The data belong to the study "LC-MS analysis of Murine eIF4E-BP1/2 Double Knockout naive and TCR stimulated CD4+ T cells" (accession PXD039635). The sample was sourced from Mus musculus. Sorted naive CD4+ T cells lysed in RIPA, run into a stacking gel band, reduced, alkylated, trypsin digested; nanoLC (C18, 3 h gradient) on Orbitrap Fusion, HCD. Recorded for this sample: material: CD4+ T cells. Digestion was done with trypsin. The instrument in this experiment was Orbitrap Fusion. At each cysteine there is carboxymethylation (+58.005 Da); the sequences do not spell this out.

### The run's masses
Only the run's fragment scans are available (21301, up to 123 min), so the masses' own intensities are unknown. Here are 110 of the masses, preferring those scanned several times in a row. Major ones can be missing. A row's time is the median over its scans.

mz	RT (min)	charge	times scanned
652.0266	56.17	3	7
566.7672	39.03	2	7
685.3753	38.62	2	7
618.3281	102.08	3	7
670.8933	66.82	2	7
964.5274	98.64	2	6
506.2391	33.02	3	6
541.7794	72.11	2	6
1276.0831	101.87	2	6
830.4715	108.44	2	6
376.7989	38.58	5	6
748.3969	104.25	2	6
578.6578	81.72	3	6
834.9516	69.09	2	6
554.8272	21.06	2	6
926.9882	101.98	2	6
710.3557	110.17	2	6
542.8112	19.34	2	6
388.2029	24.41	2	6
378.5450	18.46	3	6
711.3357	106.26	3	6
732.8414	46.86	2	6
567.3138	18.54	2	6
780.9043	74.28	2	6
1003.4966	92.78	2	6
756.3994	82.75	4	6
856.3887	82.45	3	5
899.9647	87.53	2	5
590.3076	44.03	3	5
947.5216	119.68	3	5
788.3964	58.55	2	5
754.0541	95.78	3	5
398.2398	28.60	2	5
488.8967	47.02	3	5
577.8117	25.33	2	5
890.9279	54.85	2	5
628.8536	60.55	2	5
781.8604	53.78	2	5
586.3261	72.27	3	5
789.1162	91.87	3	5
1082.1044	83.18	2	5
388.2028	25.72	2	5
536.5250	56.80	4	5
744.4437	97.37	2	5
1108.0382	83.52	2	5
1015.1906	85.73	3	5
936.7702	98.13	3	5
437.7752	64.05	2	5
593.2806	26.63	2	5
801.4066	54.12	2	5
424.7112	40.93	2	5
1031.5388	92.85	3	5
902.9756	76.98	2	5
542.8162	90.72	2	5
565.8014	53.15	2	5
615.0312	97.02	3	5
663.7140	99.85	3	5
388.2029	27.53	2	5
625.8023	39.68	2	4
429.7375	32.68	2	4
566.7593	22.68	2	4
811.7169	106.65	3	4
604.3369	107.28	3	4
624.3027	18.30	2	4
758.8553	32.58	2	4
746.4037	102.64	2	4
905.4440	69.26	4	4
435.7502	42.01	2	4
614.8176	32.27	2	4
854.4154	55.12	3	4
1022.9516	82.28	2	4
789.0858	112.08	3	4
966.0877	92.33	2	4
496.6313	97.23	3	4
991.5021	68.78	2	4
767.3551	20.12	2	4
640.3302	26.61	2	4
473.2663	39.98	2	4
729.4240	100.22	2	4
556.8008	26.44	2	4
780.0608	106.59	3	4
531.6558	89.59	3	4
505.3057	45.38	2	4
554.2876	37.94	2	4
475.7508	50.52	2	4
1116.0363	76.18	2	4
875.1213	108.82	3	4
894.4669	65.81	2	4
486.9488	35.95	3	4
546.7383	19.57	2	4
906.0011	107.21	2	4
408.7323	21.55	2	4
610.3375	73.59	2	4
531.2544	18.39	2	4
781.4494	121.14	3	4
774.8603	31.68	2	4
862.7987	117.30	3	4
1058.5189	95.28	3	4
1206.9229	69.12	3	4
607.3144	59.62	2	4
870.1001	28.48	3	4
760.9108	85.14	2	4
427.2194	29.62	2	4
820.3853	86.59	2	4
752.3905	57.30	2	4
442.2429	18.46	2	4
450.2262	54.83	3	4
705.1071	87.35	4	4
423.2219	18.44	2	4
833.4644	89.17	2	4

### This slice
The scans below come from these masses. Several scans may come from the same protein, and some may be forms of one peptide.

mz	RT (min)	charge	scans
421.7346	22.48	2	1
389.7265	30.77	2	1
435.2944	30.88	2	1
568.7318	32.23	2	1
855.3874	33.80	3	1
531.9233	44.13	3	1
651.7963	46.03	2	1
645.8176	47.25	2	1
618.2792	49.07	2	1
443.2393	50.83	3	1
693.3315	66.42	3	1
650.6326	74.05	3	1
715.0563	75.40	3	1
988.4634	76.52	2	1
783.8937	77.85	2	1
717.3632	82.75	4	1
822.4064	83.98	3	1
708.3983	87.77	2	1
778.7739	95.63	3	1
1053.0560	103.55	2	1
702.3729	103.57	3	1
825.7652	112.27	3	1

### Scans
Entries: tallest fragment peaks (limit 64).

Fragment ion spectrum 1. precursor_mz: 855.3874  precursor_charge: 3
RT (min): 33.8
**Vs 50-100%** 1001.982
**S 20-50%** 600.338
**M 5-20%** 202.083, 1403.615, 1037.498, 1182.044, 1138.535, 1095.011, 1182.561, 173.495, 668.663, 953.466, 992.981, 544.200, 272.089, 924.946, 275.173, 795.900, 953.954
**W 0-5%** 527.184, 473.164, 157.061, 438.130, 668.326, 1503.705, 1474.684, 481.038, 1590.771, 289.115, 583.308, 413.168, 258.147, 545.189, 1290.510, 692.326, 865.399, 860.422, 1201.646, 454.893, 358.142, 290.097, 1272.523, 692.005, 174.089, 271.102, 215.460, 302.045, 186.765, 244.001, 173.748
Likeliest peptide: SNSSDAPGEESSSETEKEIPVEQK - 0.90
From: Nucleolar RNA helicase 2 (Ddx21, Q9JIK5)
Ions assigned: 174.089 a2, 202.083 b2, 258.147 y2-NH3, 271.102 b3-H2O, 272.089 b3-NH3, 275.173 y2, 289.115 b3, 290.097 int. SSD, 413.168 int. PGEE, 473.164 b5-H2O, 544.200 b6-H2O, 545.189 b6-NH3, 583.308 y5-NH3, 600.338 y5, 795.900 y14++, 860.422 y15++, 924.946 y16++, 992.981 y18-H2O++, 1001.982 y18++, 1037.498 y19++, 1095.011 y20++, 1138.535 y21++, 1182.044 y22++

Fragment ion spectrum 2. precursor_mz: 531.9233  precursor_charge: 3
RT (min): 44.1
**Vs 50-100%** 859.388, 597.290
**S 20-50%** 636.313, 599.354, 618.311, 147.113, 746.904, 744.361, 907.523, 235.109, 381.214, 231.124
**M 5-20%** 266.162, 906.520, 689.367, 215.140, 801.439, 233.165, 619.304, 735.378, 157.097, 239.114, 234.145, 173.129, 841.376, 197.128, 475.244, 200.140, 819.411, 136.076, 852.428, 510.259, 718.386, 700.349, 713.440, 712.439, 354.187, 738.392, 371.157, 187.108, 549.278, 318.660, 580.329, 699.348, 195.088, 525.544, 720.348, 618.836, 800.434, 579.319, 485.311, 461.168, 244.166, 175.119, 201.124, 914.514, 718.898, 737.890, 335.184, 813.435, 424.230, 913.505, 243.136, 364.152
Likeliest peptide: LVIECGADCNILSK - 0.75
From: M-phase phosphoprotein 8 (Mphosph8, Q3TYA6), if the peptide is right
Ions assigned: 147.113 y1, 234.145 y2, 735.378 y6, 744.361 b7, 841.376 b8-H2O, 859.388 b8

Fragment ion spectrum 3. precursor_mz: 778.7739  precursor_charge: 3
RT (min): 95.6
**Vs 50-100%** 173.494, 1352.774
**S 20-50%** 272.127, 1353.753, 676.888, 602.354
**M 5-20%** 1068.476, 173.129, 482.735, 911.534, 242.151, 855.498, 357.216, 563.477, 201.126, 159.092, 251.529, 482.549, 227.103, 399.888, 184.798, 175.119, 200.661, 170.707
Likeliest peptide: GDVIQIVEKPPVGTWLGLLN(+0.98)GK - 0.50
From: SAM and SH3 domain-containing protein 3 (Sash3, Q8K352), if the peptide is right
Ions assigned: 159.092 imm. W, 272.127 b3, 357.216 int. VEK, 602.354 y6, 676.888 y13++, 911.534 y17++, 1352.774 y13

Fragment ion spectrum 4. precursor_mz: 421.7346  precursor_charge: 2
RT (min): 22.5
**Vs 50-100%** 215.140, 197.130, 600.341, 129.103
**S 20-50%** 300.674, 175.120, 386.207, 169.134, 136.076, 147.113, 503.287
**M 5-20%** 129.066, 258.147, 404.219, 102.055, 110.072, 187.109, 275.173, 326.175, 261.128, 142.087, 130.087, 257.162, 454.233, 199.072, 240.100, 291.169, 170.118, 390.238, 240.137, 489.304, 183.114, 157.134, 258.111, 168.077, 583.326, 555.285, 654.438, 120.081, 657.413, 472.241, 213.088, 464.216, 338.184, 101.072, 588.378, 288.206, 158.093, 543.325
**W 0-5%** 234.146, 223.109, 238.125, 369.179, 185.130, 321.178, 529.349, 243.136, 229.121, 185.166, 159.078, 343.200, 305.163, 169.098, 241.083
Likeliest peptide: EIPVEQK - 0.99
From: Nucleolar RNA helicase 2 (Ddx21, Q9JIK5)
Ions assigned: 101.072 imm. Q, 102.055 a1, 129.103 y1-H2O, 130.087 y1-NH3, 147.113 y1, 169.134 int. PV-CO, 197.130 int. PV, 215.140 a2, 229.121 int. VE, 240.100 int. EQ-H2O, 243.136 b2, 257.162 y2-H2O, 258.111 int. EQ, 258.147 y2-NH3, 275.173 y2, 300.674 y5++, 326.175 int. PVE, 386.207 y3-H2O, 404.219 y3, 454.233 int. PVEQ, 503.287 y4, 600.341 y5

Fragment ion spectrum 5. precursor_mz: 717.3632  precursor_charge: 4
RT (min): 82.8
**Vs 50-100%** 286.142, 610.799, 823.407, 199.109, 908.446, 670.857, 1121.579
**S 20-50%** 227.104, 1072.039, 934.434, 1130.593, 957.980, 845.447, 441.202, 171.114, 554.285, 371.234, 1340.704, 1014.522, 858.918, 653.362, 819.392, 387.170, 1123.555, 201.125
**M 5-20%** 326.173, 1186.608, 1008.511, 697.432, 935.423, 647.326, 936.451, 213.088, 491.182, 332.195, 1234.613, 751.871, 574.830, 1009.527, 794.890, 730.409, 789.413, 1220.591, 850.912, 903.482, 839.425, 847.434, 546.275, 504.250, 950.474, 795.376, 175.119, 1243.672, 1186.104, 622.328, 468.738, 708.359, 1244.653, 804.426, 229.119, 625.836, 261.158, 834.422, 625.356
Likeliest peptide: GLDIPEVDLVVQSCPPKDVESYIHR - 0.99
From: Nucleolar RNA helicase 2 (Ddx21, Q9JIK5)
Ions assigned: 171.114 b2, 175.119 y1, 286.142 b3, 326.173 int. DIP, 441.202 int. PEVD, 554.285 int. PEVDL, 622.328 y10++, 670.857 y11++, 794.890 y13++, 823.407 y21+++, 839.425 b8, 858.918 y14++, 903.482 y7, 908.446 y15++, 957.980 y16++, 1014.522 y17++, 1072.039 y18++, 1121.579 y19++, 1186.104 y20++, 1186.608 y20++ isotope, 1234.613 y21++, 1243.672 y10, 1340.704 y11

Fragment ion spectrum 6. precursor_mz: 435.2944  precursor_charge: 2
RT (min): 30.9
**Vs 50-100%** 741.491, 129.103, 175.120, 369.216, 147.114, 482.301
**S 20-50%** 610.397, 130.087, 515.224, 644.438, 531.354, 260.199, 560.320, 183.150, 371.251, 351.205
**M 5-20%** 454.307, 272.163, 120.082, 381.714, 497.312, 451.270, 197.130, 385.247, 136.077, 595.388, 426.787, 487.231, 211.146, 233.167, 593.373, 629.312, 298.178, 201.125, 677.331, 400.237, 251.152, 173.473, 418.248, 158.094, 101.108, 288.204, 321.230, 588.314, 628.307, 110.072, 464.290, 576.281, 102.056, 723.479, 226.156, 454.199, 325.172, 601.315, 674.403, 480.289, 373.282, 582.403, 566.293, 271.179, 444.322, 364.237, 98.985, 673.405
Likeliest peptide: KPLSAIIK - 0.99
From: Engulfment and cell motility protein 1 (Elmo1, Q8BPU7)
Ions assigned: 101.108 a1, 129.103 y1-H2O, 130.087 y1-NH3, 147.114 y1, 226.156 b2, 260.199 y2, 272.163 int. LSA, 298.178 int. PLS, 321.230 b3-H2O, 369.216 int. PLSA, 371.251 y7++, 373.282 y3, 385.247 int. LSAI, 426.787 p-NH3++, 444.322 y4, 480.289 b5-NH3, 482.301 int. PLSAI, 497.312 b5, 531.354 y5, 582.403 a6, 593.373 b6-NH3, 595.388 int. PLSAII, 610.397 b6, 644.438 y6, 723.479 b7, 741.491 y7

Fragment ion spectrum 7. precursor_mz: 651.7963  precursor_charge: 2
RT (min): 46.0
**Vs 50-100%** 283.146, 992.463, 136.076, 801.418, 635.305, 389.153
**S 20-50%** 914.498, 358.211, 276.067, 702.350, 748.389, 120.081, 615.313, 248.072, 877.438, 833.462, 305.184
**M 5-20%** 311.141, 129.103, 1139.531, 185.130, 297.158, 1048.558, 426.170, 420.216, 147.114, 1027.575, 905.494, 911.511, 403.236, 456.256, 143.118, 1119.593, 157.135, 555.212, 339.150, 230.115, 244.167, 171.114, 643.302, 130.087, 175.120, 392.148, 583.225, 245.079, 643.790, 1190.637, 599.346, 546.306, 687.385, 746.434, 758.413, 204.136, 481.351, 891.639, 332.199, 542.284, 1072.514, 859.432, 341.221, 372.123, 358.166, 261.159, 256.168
Likeliest peptide: YFDEISQDTGK - 0.99
From: Eukaryotic peptide chain release factor subunit 1 (Etf1, Q8BWY3)
Ions assigned: 120.081 imm. F, 129.103 y1-H2O, 130.087 y1-NH3, 136.076 imm. Y, 147.114 y1, 204.136 y2, 245.079 int. DE, 283.146 a2, 305.184 y3, 311.141 b2, 358.166 int. DEI, 392.148 int. FDE, 420.216 y4, 426.170 b3, 555.212 b4, 635.305 y6, 748.389 y7, 859.432 y8-H2O, 877.438 y8, 992.463 y9, 1139.531 y10
Further peaks fit a co-eluting peptide: NCIIVSPDAGGAK/2 at m/z 651.82, with 276.067 b2, 332.199 y4, 389.153 b3, 403.236 y5, 615.313 y7, 702.350 y8, 801.418 y9, 914.498 y10

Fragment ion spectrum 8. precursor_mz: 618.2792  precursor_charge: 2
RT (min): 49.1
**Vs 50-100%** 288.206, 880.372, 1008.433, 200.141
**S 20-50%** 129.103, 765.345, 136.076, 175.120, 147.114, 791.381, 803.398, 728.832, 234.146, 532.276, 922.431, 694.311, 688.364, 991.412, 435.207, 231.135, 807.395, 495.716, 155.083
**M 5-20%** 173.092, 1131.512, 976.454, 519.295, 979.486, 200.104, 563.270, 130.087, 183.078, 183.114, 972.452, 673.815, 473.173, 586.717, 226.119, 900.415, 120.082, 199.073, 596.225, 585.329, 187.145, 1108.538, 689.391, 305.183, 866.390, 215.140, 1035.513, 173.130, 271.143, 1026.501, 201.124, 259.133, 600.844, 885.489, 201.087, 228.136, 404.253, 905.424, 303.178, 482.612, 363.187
Likeliest peptide: NLQDAMQVCR - 0.99
From: T-complex protein 1 subunit gamma (Cct3, P80318)
Ions assigned: 175.120 y1, 200.141 a2, 228.136 b2, 435.207 y3, 495.716 y8-H2O++, 563.270 y4, 694.311 y5, 765.345 y6, 880.372 y7, 991.412 y8-NH3, 1008.433 y8
Further peaks fit a co-eluting peptide: NSLDCEIVSAK/2 at m/z 618.79, with 147.114 y1, 305.183 y3, 404.253 y4, 807.395 y7, 922.431 y8, 1035.513 y9

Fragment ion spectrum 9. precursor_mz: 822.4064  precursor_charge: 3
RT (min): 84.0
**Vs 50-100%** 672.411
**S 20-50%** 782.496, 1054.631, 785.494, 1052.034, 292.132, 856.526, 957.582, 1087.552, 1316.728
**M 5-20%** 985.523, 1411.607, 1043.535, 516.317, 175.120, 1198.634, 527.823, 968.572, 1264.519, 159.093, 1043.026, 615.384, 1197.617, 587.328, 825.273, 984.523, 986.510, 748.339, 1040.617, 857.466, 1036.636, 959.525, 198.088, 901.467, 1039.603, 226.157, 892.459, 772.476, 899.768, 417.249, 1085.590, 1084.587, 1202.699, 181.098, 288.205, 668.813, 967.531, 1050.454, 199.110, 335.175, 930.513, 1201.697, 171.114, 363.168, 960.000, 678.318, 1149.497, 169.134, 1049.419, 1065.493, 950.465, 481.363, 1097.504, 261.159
Likeliest peptide: AGYAGEDCPKVDFPTAIGVVLER - 0.99
From: Actin-like protein 6A (Actl6a, Q9Z2N8)
Ions assigned: 171.114 int. IG, 175.120 y1, 181.098 int. PT-H2O, 199.110 int. PT, 226.157 int. PK, 292.132 b3, 335.175 a4, 363.168 b4, 417.249 y3, 516.317 y4, 527.823 y10++, 615.384 y5, 672.411 y6, 785.494 y7, 825.273 b8, 856.526 y8, 957.582 y9, 1036.636 y10-H2O, 1043.026 y19-H2O++, 1043.535 y19-H2O++ isotope, 1052.034 y19++, 1054.631 y10, 1087.552 y20++, 1149.497 b11, 1201.697 y11, 1202.699 y11 isotope, 1264.519 b12, 1316.728 y12, 1411.607 b13

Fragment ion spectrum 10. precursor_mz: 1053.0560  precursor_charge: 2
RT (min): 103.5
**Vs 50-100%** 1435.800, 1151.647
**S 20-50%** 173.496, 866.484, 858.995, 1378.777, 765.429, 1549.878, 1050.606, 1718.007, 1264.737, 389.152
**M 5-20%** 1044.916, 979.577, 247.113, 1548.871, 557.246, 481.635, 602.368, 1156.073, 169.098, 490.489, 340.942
Likeliest peptide: CLNPALGNLTALTYLNLSR - 0.99
From: Leucine-rich repeat and calponin homology domain-containing protein 4 (Lrch4, Q921G6)
Ions assigned: 169.098 int. PA, 247.113 a2, 389.152 b3, 557.246 b5, 602.368 y5, 765.429 y6, 858.995 y16++, 866.484 y7, 979.577 y8, 1050.606 y9, 1151.647 y10, 1264.737 y11, 1378.777 y12, 1435.800 y13, 1548.871 y14, 1549.878 y14 isotope

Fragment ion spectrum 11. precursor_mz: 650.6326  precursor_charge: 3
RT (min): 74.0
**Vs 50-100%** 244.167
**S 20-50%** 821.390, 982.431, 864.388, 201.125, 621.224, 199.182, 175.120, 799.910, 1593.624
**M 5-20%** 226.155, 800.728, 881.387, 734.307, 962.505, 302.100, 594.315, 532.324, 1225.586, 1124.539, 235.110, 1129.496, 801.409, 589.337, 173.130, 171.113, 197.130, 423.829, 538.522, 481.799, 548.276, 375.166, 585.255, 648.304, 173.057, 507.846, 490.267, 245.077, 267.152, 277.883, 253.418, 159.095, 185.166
Likeliest peptide: IGDEYFTFITDCKDPK - 0.90
From: T-complex protein 1 subunit gamma (Cct3, P80318)
Ions assigned: 171.113 b2, 226.155 y2-H2O, 244.167 y2, 302.100 int. GDE, 648.304 y5, 864.388 y7, 881.387 y14-H2O++, 1124.539 y9, 1225.586 y10

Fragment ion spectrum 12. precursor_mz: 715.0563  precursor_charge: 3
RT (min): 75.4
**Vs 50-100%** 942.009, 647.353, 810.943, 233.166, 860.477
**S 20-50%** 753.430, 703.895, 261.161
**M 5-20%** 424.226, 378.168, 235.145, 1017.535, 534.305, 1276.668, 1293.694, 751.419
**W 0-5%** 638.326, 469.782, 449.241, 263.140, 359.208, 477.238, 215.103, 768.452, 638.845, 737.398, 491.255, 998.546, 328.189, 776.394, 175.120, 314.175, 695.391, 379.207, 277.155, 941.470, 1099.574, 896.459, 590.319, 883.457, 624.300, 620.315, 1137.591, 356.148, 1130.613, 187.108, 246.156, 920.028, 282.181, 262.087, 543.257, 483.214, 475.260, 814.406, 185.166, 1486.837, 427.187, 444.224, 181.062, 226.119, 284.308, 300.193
Likeliest peptide: FIYVDVLPEEAVGPVRPSR - 0.99
From: SAM and SH3 domain-containing protein 3 (Sash3, Q8K352)
Ions assigned: 175.120 y1, 187.108 int. VD-CO, 215.103 int. VD, 233.166 a2, 235.145 int. YV-CO, 261.161 b2, 263.140 int. YV, 277.155 int. IY, 314.175 int. VDV, 328.189 int. DVL, 356.148 int. PEE, 359.208 y3, 378.168 int. YVD, 424.226 b3, 427.187 int. PEEA, 469.782 y9++, 477.238 int. YVDV, 491.255 int. IYVD, 534.305 y10++, 620.315 b5-H2O, 638.326 b5, 638.845 y12-NH3++, 647.353 y12++, 703.895 y13++, 737.398 b6, 751.419 y7-NH3, 753.430 y14++, 768.452 y7, 810.943 y15++, 860.477 y16++, 942.009 y17++, 998.546 y18++, 1293.694 y12

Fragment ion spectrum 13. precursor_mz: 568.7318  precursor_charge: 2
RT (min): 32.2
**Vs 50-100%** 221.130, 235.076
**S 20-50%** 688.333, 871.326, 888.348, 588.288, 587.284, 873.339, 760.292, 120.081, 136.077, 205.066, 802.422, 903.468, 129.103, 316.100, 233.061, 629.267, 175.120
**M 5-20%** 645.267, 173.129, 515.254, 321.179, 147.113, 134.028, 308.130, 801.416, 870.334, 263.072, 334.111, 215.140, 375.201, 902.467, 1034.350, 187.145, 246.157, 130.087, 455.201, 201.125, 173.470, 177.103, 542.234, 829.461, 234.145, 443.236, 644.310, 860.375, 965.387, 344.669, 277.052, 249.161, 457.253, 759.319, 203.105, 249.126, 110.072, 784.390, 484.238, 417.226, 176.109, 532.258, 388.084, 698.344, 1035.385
Likeliest peptide: TFQDCYSSK - 0.99
From: Enoyl-CoA hydratase, mitochondrial (Echs1, Q8BH95)
Ions assigned: 120.081 imm. F, 129.103 y1-H2O, 130.087 y1-NH3, 136.077 imm. Y, 147.113 y1, 221.130 a2, 234.145 y2, 249.126 b2, 321.179 y3, 484.238 y4, 645.267 y5, 760.292 y6, 870.334 y7-H2O, 871.326 y7-NH3, 888.348 y7
Further peaks fit a co-eluting peptide: CATITPDEAR/2 at m/z 567.76, with 175.120 y1, 233.061 b2, 246.157 y2, 334.111 b3, 375.201 y3, 587.284 y5, 688.333 y6, 801.416 y7, 902.467 y8

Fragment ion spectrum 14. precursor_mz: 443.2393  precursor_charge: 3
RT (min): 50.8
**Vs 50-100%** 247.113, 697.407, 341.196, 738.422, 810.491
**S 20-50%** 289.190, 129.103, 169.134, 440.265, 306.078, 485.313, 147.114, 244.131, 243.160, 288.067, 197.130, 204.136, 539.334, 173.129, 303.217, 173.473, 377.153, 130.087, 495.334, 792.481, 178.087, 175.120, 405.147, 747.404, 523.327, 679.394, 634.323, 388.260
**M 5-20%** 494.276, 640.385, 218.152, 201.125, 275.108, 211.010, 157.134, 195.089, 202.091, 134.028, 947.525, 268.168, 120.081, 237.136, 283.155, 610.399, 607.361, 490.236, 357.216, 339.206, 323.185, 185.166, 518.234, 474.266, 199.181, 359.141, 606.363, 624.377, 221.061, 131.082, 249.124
Likeliest peptide: LCSGVLGTVVHGK - 0.99
From: Mitochondrial carrier homolog 2 (Mtch2, Q791V5)
Ions assigned: 129.103 y1-H2O, 130.087 y1-NH3, 147.114 y1, 204.136 y2, 244.131 int. SGV, 247.113 a2, 275.108 b2, 288.067 int. CSG-H2O, 306.078 int. CSG, 323.185 y3-H2O, 341.196 y3, 357.216 int. SGVL, 405.147 int. CSGV, 440.265 y4, 490.236 a5, 518.234 b5, 539.334 y5, 640.385 y6, 679.394 y7-H2O, 697.407 y7, 792.481 y8-H2O, 810.491 y8

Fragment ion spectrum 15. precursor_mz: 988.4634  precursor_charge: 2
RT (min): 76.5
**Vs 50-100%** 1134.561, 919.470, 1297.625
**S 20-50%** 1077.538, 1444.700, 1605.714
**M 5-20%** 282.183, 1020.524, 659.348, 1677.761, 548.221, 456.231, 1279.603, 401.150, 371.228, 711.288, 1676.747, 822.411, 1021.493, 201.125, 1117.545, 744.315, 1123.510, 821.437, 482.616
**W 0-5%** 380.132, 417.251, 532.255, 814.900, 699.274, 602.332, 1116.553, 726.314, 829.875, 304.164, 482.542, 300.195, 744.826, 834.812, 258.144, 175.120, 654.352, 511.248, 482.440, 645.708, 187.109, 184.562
Likeliest peptide: LSVACFYGGTPYGGQIER - 0.99
From: Nucleolar RNA helicase 2 (Ddx21, Q9JIK5)
Ions assigned: 175.120 y1, 187.109 int. SV, 201.125 b2, 282.183 b3-H2O, 300.195 b3, 304.164 y2, 371.228 b4, 380.132 int. ACF, 417.251 y3, 532.255 b5, 602.332 y5, 659.348 y6, 822.411 y7, 829.875 y15-H2O++, 919.470 y8, 1020.524 y9, 1077.538 y10, 1116.553 y11-H2O, 1117.545 y11-NH3, 1134.561 y11, 1279.603 y12-H2O, 1297.625 y12, 1444.700 y13, 1605.714 y14, 1676.747 y15, 1677.761 y15 isotope

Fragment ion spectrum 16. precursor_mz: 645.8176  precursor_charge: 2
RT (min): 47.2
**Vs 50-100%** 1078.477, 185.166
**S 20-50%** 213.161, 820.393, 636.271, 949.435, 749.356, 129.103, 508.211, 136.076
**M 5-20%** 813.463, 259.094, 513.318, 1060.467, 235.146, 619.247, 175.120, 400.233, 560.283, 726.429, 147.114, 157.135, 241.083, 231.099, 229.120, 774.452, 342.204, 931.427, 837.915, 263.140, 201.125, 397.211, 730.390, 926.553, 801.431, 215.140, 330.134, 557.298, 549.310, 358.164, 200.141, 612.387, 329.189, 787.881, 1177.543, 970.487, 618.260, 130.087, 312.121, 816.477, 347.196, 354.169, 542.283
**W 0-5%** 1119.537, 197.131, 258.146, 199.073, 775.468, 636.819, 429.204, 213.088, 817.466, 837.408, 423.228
Likeliest peptide: LVEEAIQCAEK - 0.99
From: Enoyl-CoA hydratase, mitochondrial (Echs1, Q8BH95)
Ions assigned: 129.103 y1-H2O, 130.087 y1-NH3, 147.114 y1, 185.166 a2, 201.125 int. VE-CO, 213.161 b2, 229.120 int. VE, 231.099 int. EE-CO, 241.083 int. EE-H2O, 258.146 y2-H2O, 259.094 int. EE, 312.121 int. EEA-H2O, 330.134 int. EEA, 342.204 b3, 347.196 y3, 358.164 int. VEE, 508.211 y4, 542.283 b5, 618.260 y5-H2O, 619.247 y5-NH3, 636.271 y5, 636.819 p-H2O++, 749.356 y6, 820.393 y7, 931.427 y8-H2O, 949.435 y8, 1060.467 y9-H2O, 1078.477 y9, 1177.543 y10

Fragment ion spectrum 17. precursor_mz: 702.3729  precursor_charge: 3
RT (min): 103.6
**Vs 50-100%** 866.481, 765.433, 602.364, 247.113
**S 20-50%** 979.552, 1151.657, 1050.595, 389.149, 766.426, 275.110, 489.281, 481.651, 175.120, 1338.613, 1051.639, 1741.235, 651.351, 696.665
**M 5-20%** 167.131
The same neutral mass as scan 10, at another charge and at about the same time. The peaks in common include scan 10's b3, y5, y6, y7, y9 and y10.
Likeliest peptide: CLNPALGNLTALTYLNLSR - 0.99
From: Leucine-rich repeat and calponin homology domain-containing protein 4 (Lrch4, Q921G6)
Ions assigned: 175.120 y1, 247.113 a2, 275.110 b2, 389.149 b3, 489.281 y4, 602.364 y5, 765.433 y6, 766.426 y14-NH3++, 866.481 y7, 979.552 y8, 1050.595 y9, 1151.657 y10

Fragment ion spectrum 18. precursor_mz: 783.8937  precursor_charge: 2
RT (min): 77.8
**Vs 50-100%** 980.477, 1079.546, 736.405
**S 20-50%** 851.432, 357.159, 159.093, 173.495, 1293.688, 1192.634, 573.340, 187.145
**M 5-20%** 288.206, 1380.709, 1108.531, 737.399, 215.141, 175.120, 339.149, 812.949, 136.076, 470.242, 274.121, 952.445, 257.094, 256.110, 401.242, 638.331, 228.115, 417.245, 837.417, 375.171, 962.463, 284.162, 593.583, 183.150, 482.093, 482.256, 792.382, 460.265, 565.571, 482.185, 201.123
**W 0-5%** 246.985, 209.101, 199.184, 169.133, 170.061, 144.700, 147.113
Likeliest peptide: WSTLVEDYGVELR - 0.99
From: 26S proteasome non-ATPase regulatory subunit 12 (Psmd12, Q9D8W5)
Ions assigned: 136.076 imm. Y, 159.093 imm. W, 175.120 y1, 187.145 int. TL-CO, 215.141 int. TL, 256.110 b2-H2O, 274.121 b2, 288.206 y2, 357.159 b3-H2O, 375.171 b3, 401.242 int. STLV, 417.245 y3, 470.242 b4-H2O, 573.340 y5, 638.331 y11-H2O++, 736.405 y6, 851.432 y7, 962.463 y8-H2O, 980.477 y8, 1079.546 y9, 1192.634 y10, 1293.688 y11, 1380.709 y12

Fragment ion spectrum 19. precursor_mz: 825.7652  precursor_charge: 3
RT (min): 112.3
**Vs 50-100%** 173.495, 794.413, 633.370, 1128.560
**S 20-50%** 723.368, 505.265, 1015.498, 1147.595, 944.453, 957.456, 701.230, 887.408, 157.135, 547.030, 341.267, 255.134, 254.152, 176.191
Likeliest peptide: LALLQDECLALQAQIAAFTEQK - 0.60
From: FK506-binding protein 15 (Fkbp15, Q6P9Q6), if the peptide is right
Ions assigned: 157.135 a2, 505.265 y4, 723.368 y6, 794.413 y7, 944.453 b8, 1128.560 b10

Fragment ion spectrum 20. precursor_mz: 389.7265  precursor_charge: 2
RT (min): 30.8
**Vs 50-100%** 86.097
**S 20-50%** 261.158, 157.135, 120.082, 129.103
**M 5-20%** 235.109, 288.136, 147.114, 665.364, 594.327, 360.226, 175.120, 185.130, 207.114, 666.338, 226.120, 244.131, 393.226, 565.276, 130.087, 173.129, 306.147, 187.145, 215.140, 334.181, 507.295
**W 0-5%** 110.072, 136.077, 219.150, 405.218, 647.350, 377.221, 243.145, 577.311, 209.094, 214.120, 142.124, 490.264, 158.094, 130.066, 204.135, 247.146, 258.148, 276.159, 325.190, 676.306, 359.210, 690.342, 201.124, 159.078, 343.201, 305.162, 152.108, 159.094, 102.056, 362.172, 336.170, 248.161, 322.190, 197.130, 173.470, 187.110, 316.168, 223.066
Likeliest peptide: IASFVNK - 0.99
From: Engulfment and cell motility protein 1 (Elmo1, Q8BPU7)
Ions assigned: 86.097 imm. L/I, 120.082 imm. F, 129.103 y1-H2O, 130.087 y1-NH3, 147.114 y1, 157.135 a2, 159.078 int. AS, 185.130 b2, 207.114 int. SF-CO, 214.120 int. VN, 219.150 int. FV-CO, 235.109 int. SF, 243.145 y2-H2O, 244.131 y2-NH3, 247.146 int. FV, 261.158 y2, 288.136 int. ASF-H2O, 306.147 int. ASF, 316.168 int. SFV-H2O, 334.181 int. SFV, 343.201 y3-NH3, 360.226 y3, 405.218 int. ASFV, 490.264 y4-NH3, 507.295 y4, 594.327 y5, 647.350 y6-H2O, 665.364 y6

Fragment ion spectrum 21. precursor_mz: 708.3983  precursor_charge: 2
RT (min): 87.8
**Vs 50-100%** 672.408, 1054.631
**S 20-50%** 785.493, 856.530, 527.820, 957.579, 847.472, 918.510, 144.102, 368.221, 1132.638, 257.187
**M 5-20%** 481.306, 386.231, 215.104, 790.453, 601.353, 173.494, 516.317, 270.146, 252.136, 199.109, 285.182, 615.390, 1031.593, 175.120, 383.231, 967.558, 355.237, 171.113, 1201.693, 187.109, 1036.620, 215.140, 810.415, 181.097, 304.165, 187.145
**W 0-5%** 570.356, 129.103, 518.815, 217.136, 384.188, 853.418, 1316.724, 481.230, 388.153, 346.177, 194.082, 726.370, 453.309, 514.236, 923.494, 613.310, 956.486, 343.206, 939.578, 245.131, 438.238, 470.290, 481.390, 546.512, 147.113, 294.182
Relative to scan 9, the neutral mass is about 1049.42 Da lighter. The peaks in common include scan 9's y6, y7, y8, y9, y10, y10++, y11 and y12. Moved by the same mass: that scan's b12 to 215.104 (b2 here).
Likeliest peptide: VDFPTAIGVVLER - 0.99
From: Actin-like protein 6A (Actl6a, Q9Z2N8)
Ions assigned: 171.113 int. IG, 175.120 y1, 181.097 int. PT-H2O, 187.109 a2, 199.109 int. PT, 215.104 b2, 217.136 int. FP-CO, 245.131 int. FP, 252.136 int. PTA-H2O, 270.146 int. PTA, 304.165 y2, 346.177 int. FPT, 383.231 int. PTAI, 470.290 y9-H2O++, 516.317 y4, 518.815 y10-H2O++, 527.820 y10++, 601.353 y11++, 615.390 y5, 672.408 y6, 785.493 y7, 856.530 y8, 957.579 y9, 1036.620 y10-H2O, 1054.631 y10, 1201.693 y11, 1316.724 y12

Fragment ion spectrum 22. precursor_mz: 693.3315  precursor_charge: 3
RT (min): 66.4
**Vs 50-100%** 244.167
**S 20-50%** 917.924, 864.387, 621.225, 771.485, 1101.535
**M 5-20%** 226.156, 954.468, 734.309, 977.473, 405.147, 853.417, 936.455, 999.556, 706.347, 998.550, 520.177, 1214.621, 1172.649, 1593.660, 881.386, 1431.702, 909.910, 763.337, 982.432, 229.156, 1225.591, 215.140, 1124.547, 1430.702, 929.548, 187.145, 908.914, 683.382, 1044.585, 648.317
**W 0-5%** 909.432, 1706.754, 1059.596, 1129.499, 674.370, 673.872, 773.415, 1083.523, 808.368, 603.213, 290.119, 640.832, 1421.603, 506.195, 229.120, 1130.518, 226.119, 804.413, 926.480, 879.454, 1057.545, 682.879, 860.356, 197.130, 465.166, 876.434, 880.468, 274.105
Compared with scan 11, this peptide measures about 128.10 Da heavier. Shared peaks include scan 11's y2, y7, y9 and y10.
Likeliest peptide: KIGDEYFTFITDCKDPK - 0.99
From: T-complex protein 1 subunit gamma (Cct3, P80318)
Ions assigned: 187.145 int. IT-CO, 197.130 int. IT-H2O, 215.140 int. IT, 226.156 y2-H2O, 244.167 y2, 290.119 int. CK, 405.147 int. DCK, 465.166 int. GDEY, 506.195 int. TDCK, 520.177 int. DCKD, 706.347 b6, 763.337 y6, 853.417 b7, 864.387 y7, 908.914 b15-H2O++, 909.910 y15-H2O++, 917.924 b15++, 936.455 b8-H2O, 954.468 b8, 977.473 y8, 1083.523 b9-H2O, 1101.535 b9, 1124.547 y9, 1214.621 b10, 1225.591 y10, 1430.702 b12, 1431.702 b12 isotope

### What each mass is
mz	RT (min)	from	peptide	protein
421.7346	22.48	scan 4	EIPVEQK	Ddx21
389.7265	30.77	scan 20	IASFVNK	Elmo1
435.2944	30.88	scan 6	KPLSAIIK	Elmo1
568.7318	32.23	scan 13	TFQDCYSSK	Echs1
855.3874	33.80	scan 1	SNSSDAPGEESSSETEKEIPVEQK	Ddx21
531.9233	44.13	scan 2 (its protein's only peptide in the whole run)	LVIECGADCNILSK (uncertain)	Mphosph8, if the peptide is right (rests on one peptide)
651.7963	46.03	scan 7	YFDEISQDTGK	Etf1
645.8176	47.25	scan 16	LVEEAIQCAEK	Echs1
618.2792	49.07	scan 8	NLQDAMQVCR	Cct3
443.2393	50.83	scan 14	LCSGVLGTVVHGK	Mtch2
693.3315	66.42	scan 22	KIGDEYFTFITDCKDPK	Cct3
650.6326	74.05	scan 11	IGDEYFTFITDCKDPK	Cct3
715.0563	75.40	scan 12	FIYVDVLPEEAVGPVRPSR	Sash3
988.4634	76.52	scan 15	LSVACFYGGTPYGGQIER	Ddx21
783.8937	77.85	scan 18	WSTLVEDYGVELR	Psmd12
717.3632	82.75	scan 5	GLDIPEVDLVVQSCPPKDVESYIHR	Ddx21
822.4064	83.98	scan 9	AGYAGEDCPKVDFPTAIGVVLER	Actl6a
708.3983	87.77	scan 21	VDFPTAIGVVLER	Actl6a
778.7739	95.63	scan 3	GDVIQIVEKPPVGTWLGLLN(+0.98)GK (uncertain)	Sash3, if the peptide is right
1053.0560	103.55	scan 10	CLNPALGNLTALTYLNLSR	Lrch4
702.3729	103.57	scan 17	CLNPALGNLTALTYLNLSR	Lrch4
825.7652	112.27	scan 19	LALLQDECLALQAQIAAFTEQK (uncertain)	Fkbp15, if the peptide is right

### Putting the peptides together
- Scans 1, 4, 5 and 15: 4 peptides of Nucleolar RNA helicase 2 (Ddx21, Q9JIK5). These scans cover residues 233-256, 359-376 and 572-596 of its 851 residues.
- Scans 6 and 20: 2 peptides of Engulfment and cell motility protein 1 (Elmo1, Q8BPU7). These scans cover residues 28-35 and 184-190 of its 727 residues.
- Scans 8, 11 and 22: 3 peptides of T-complex protein 1 subunit gamma (Cct3, P80318). These scans cover residues 354-370 and 390-399 of its 545 residues.
- Scans 9 and 21: 2 peptides of Actin-like protein 6A (Actl6a, Q9Z2N8). These scans cover residues 25-47 of its 429 residues.
- Scans 13 and 16: 2 peptides of Enoyl-CoA hydratase, mitochondrial (Echs1, Q8BH95). These scans cover residues 107-115 and 218-228 of its 290 residues.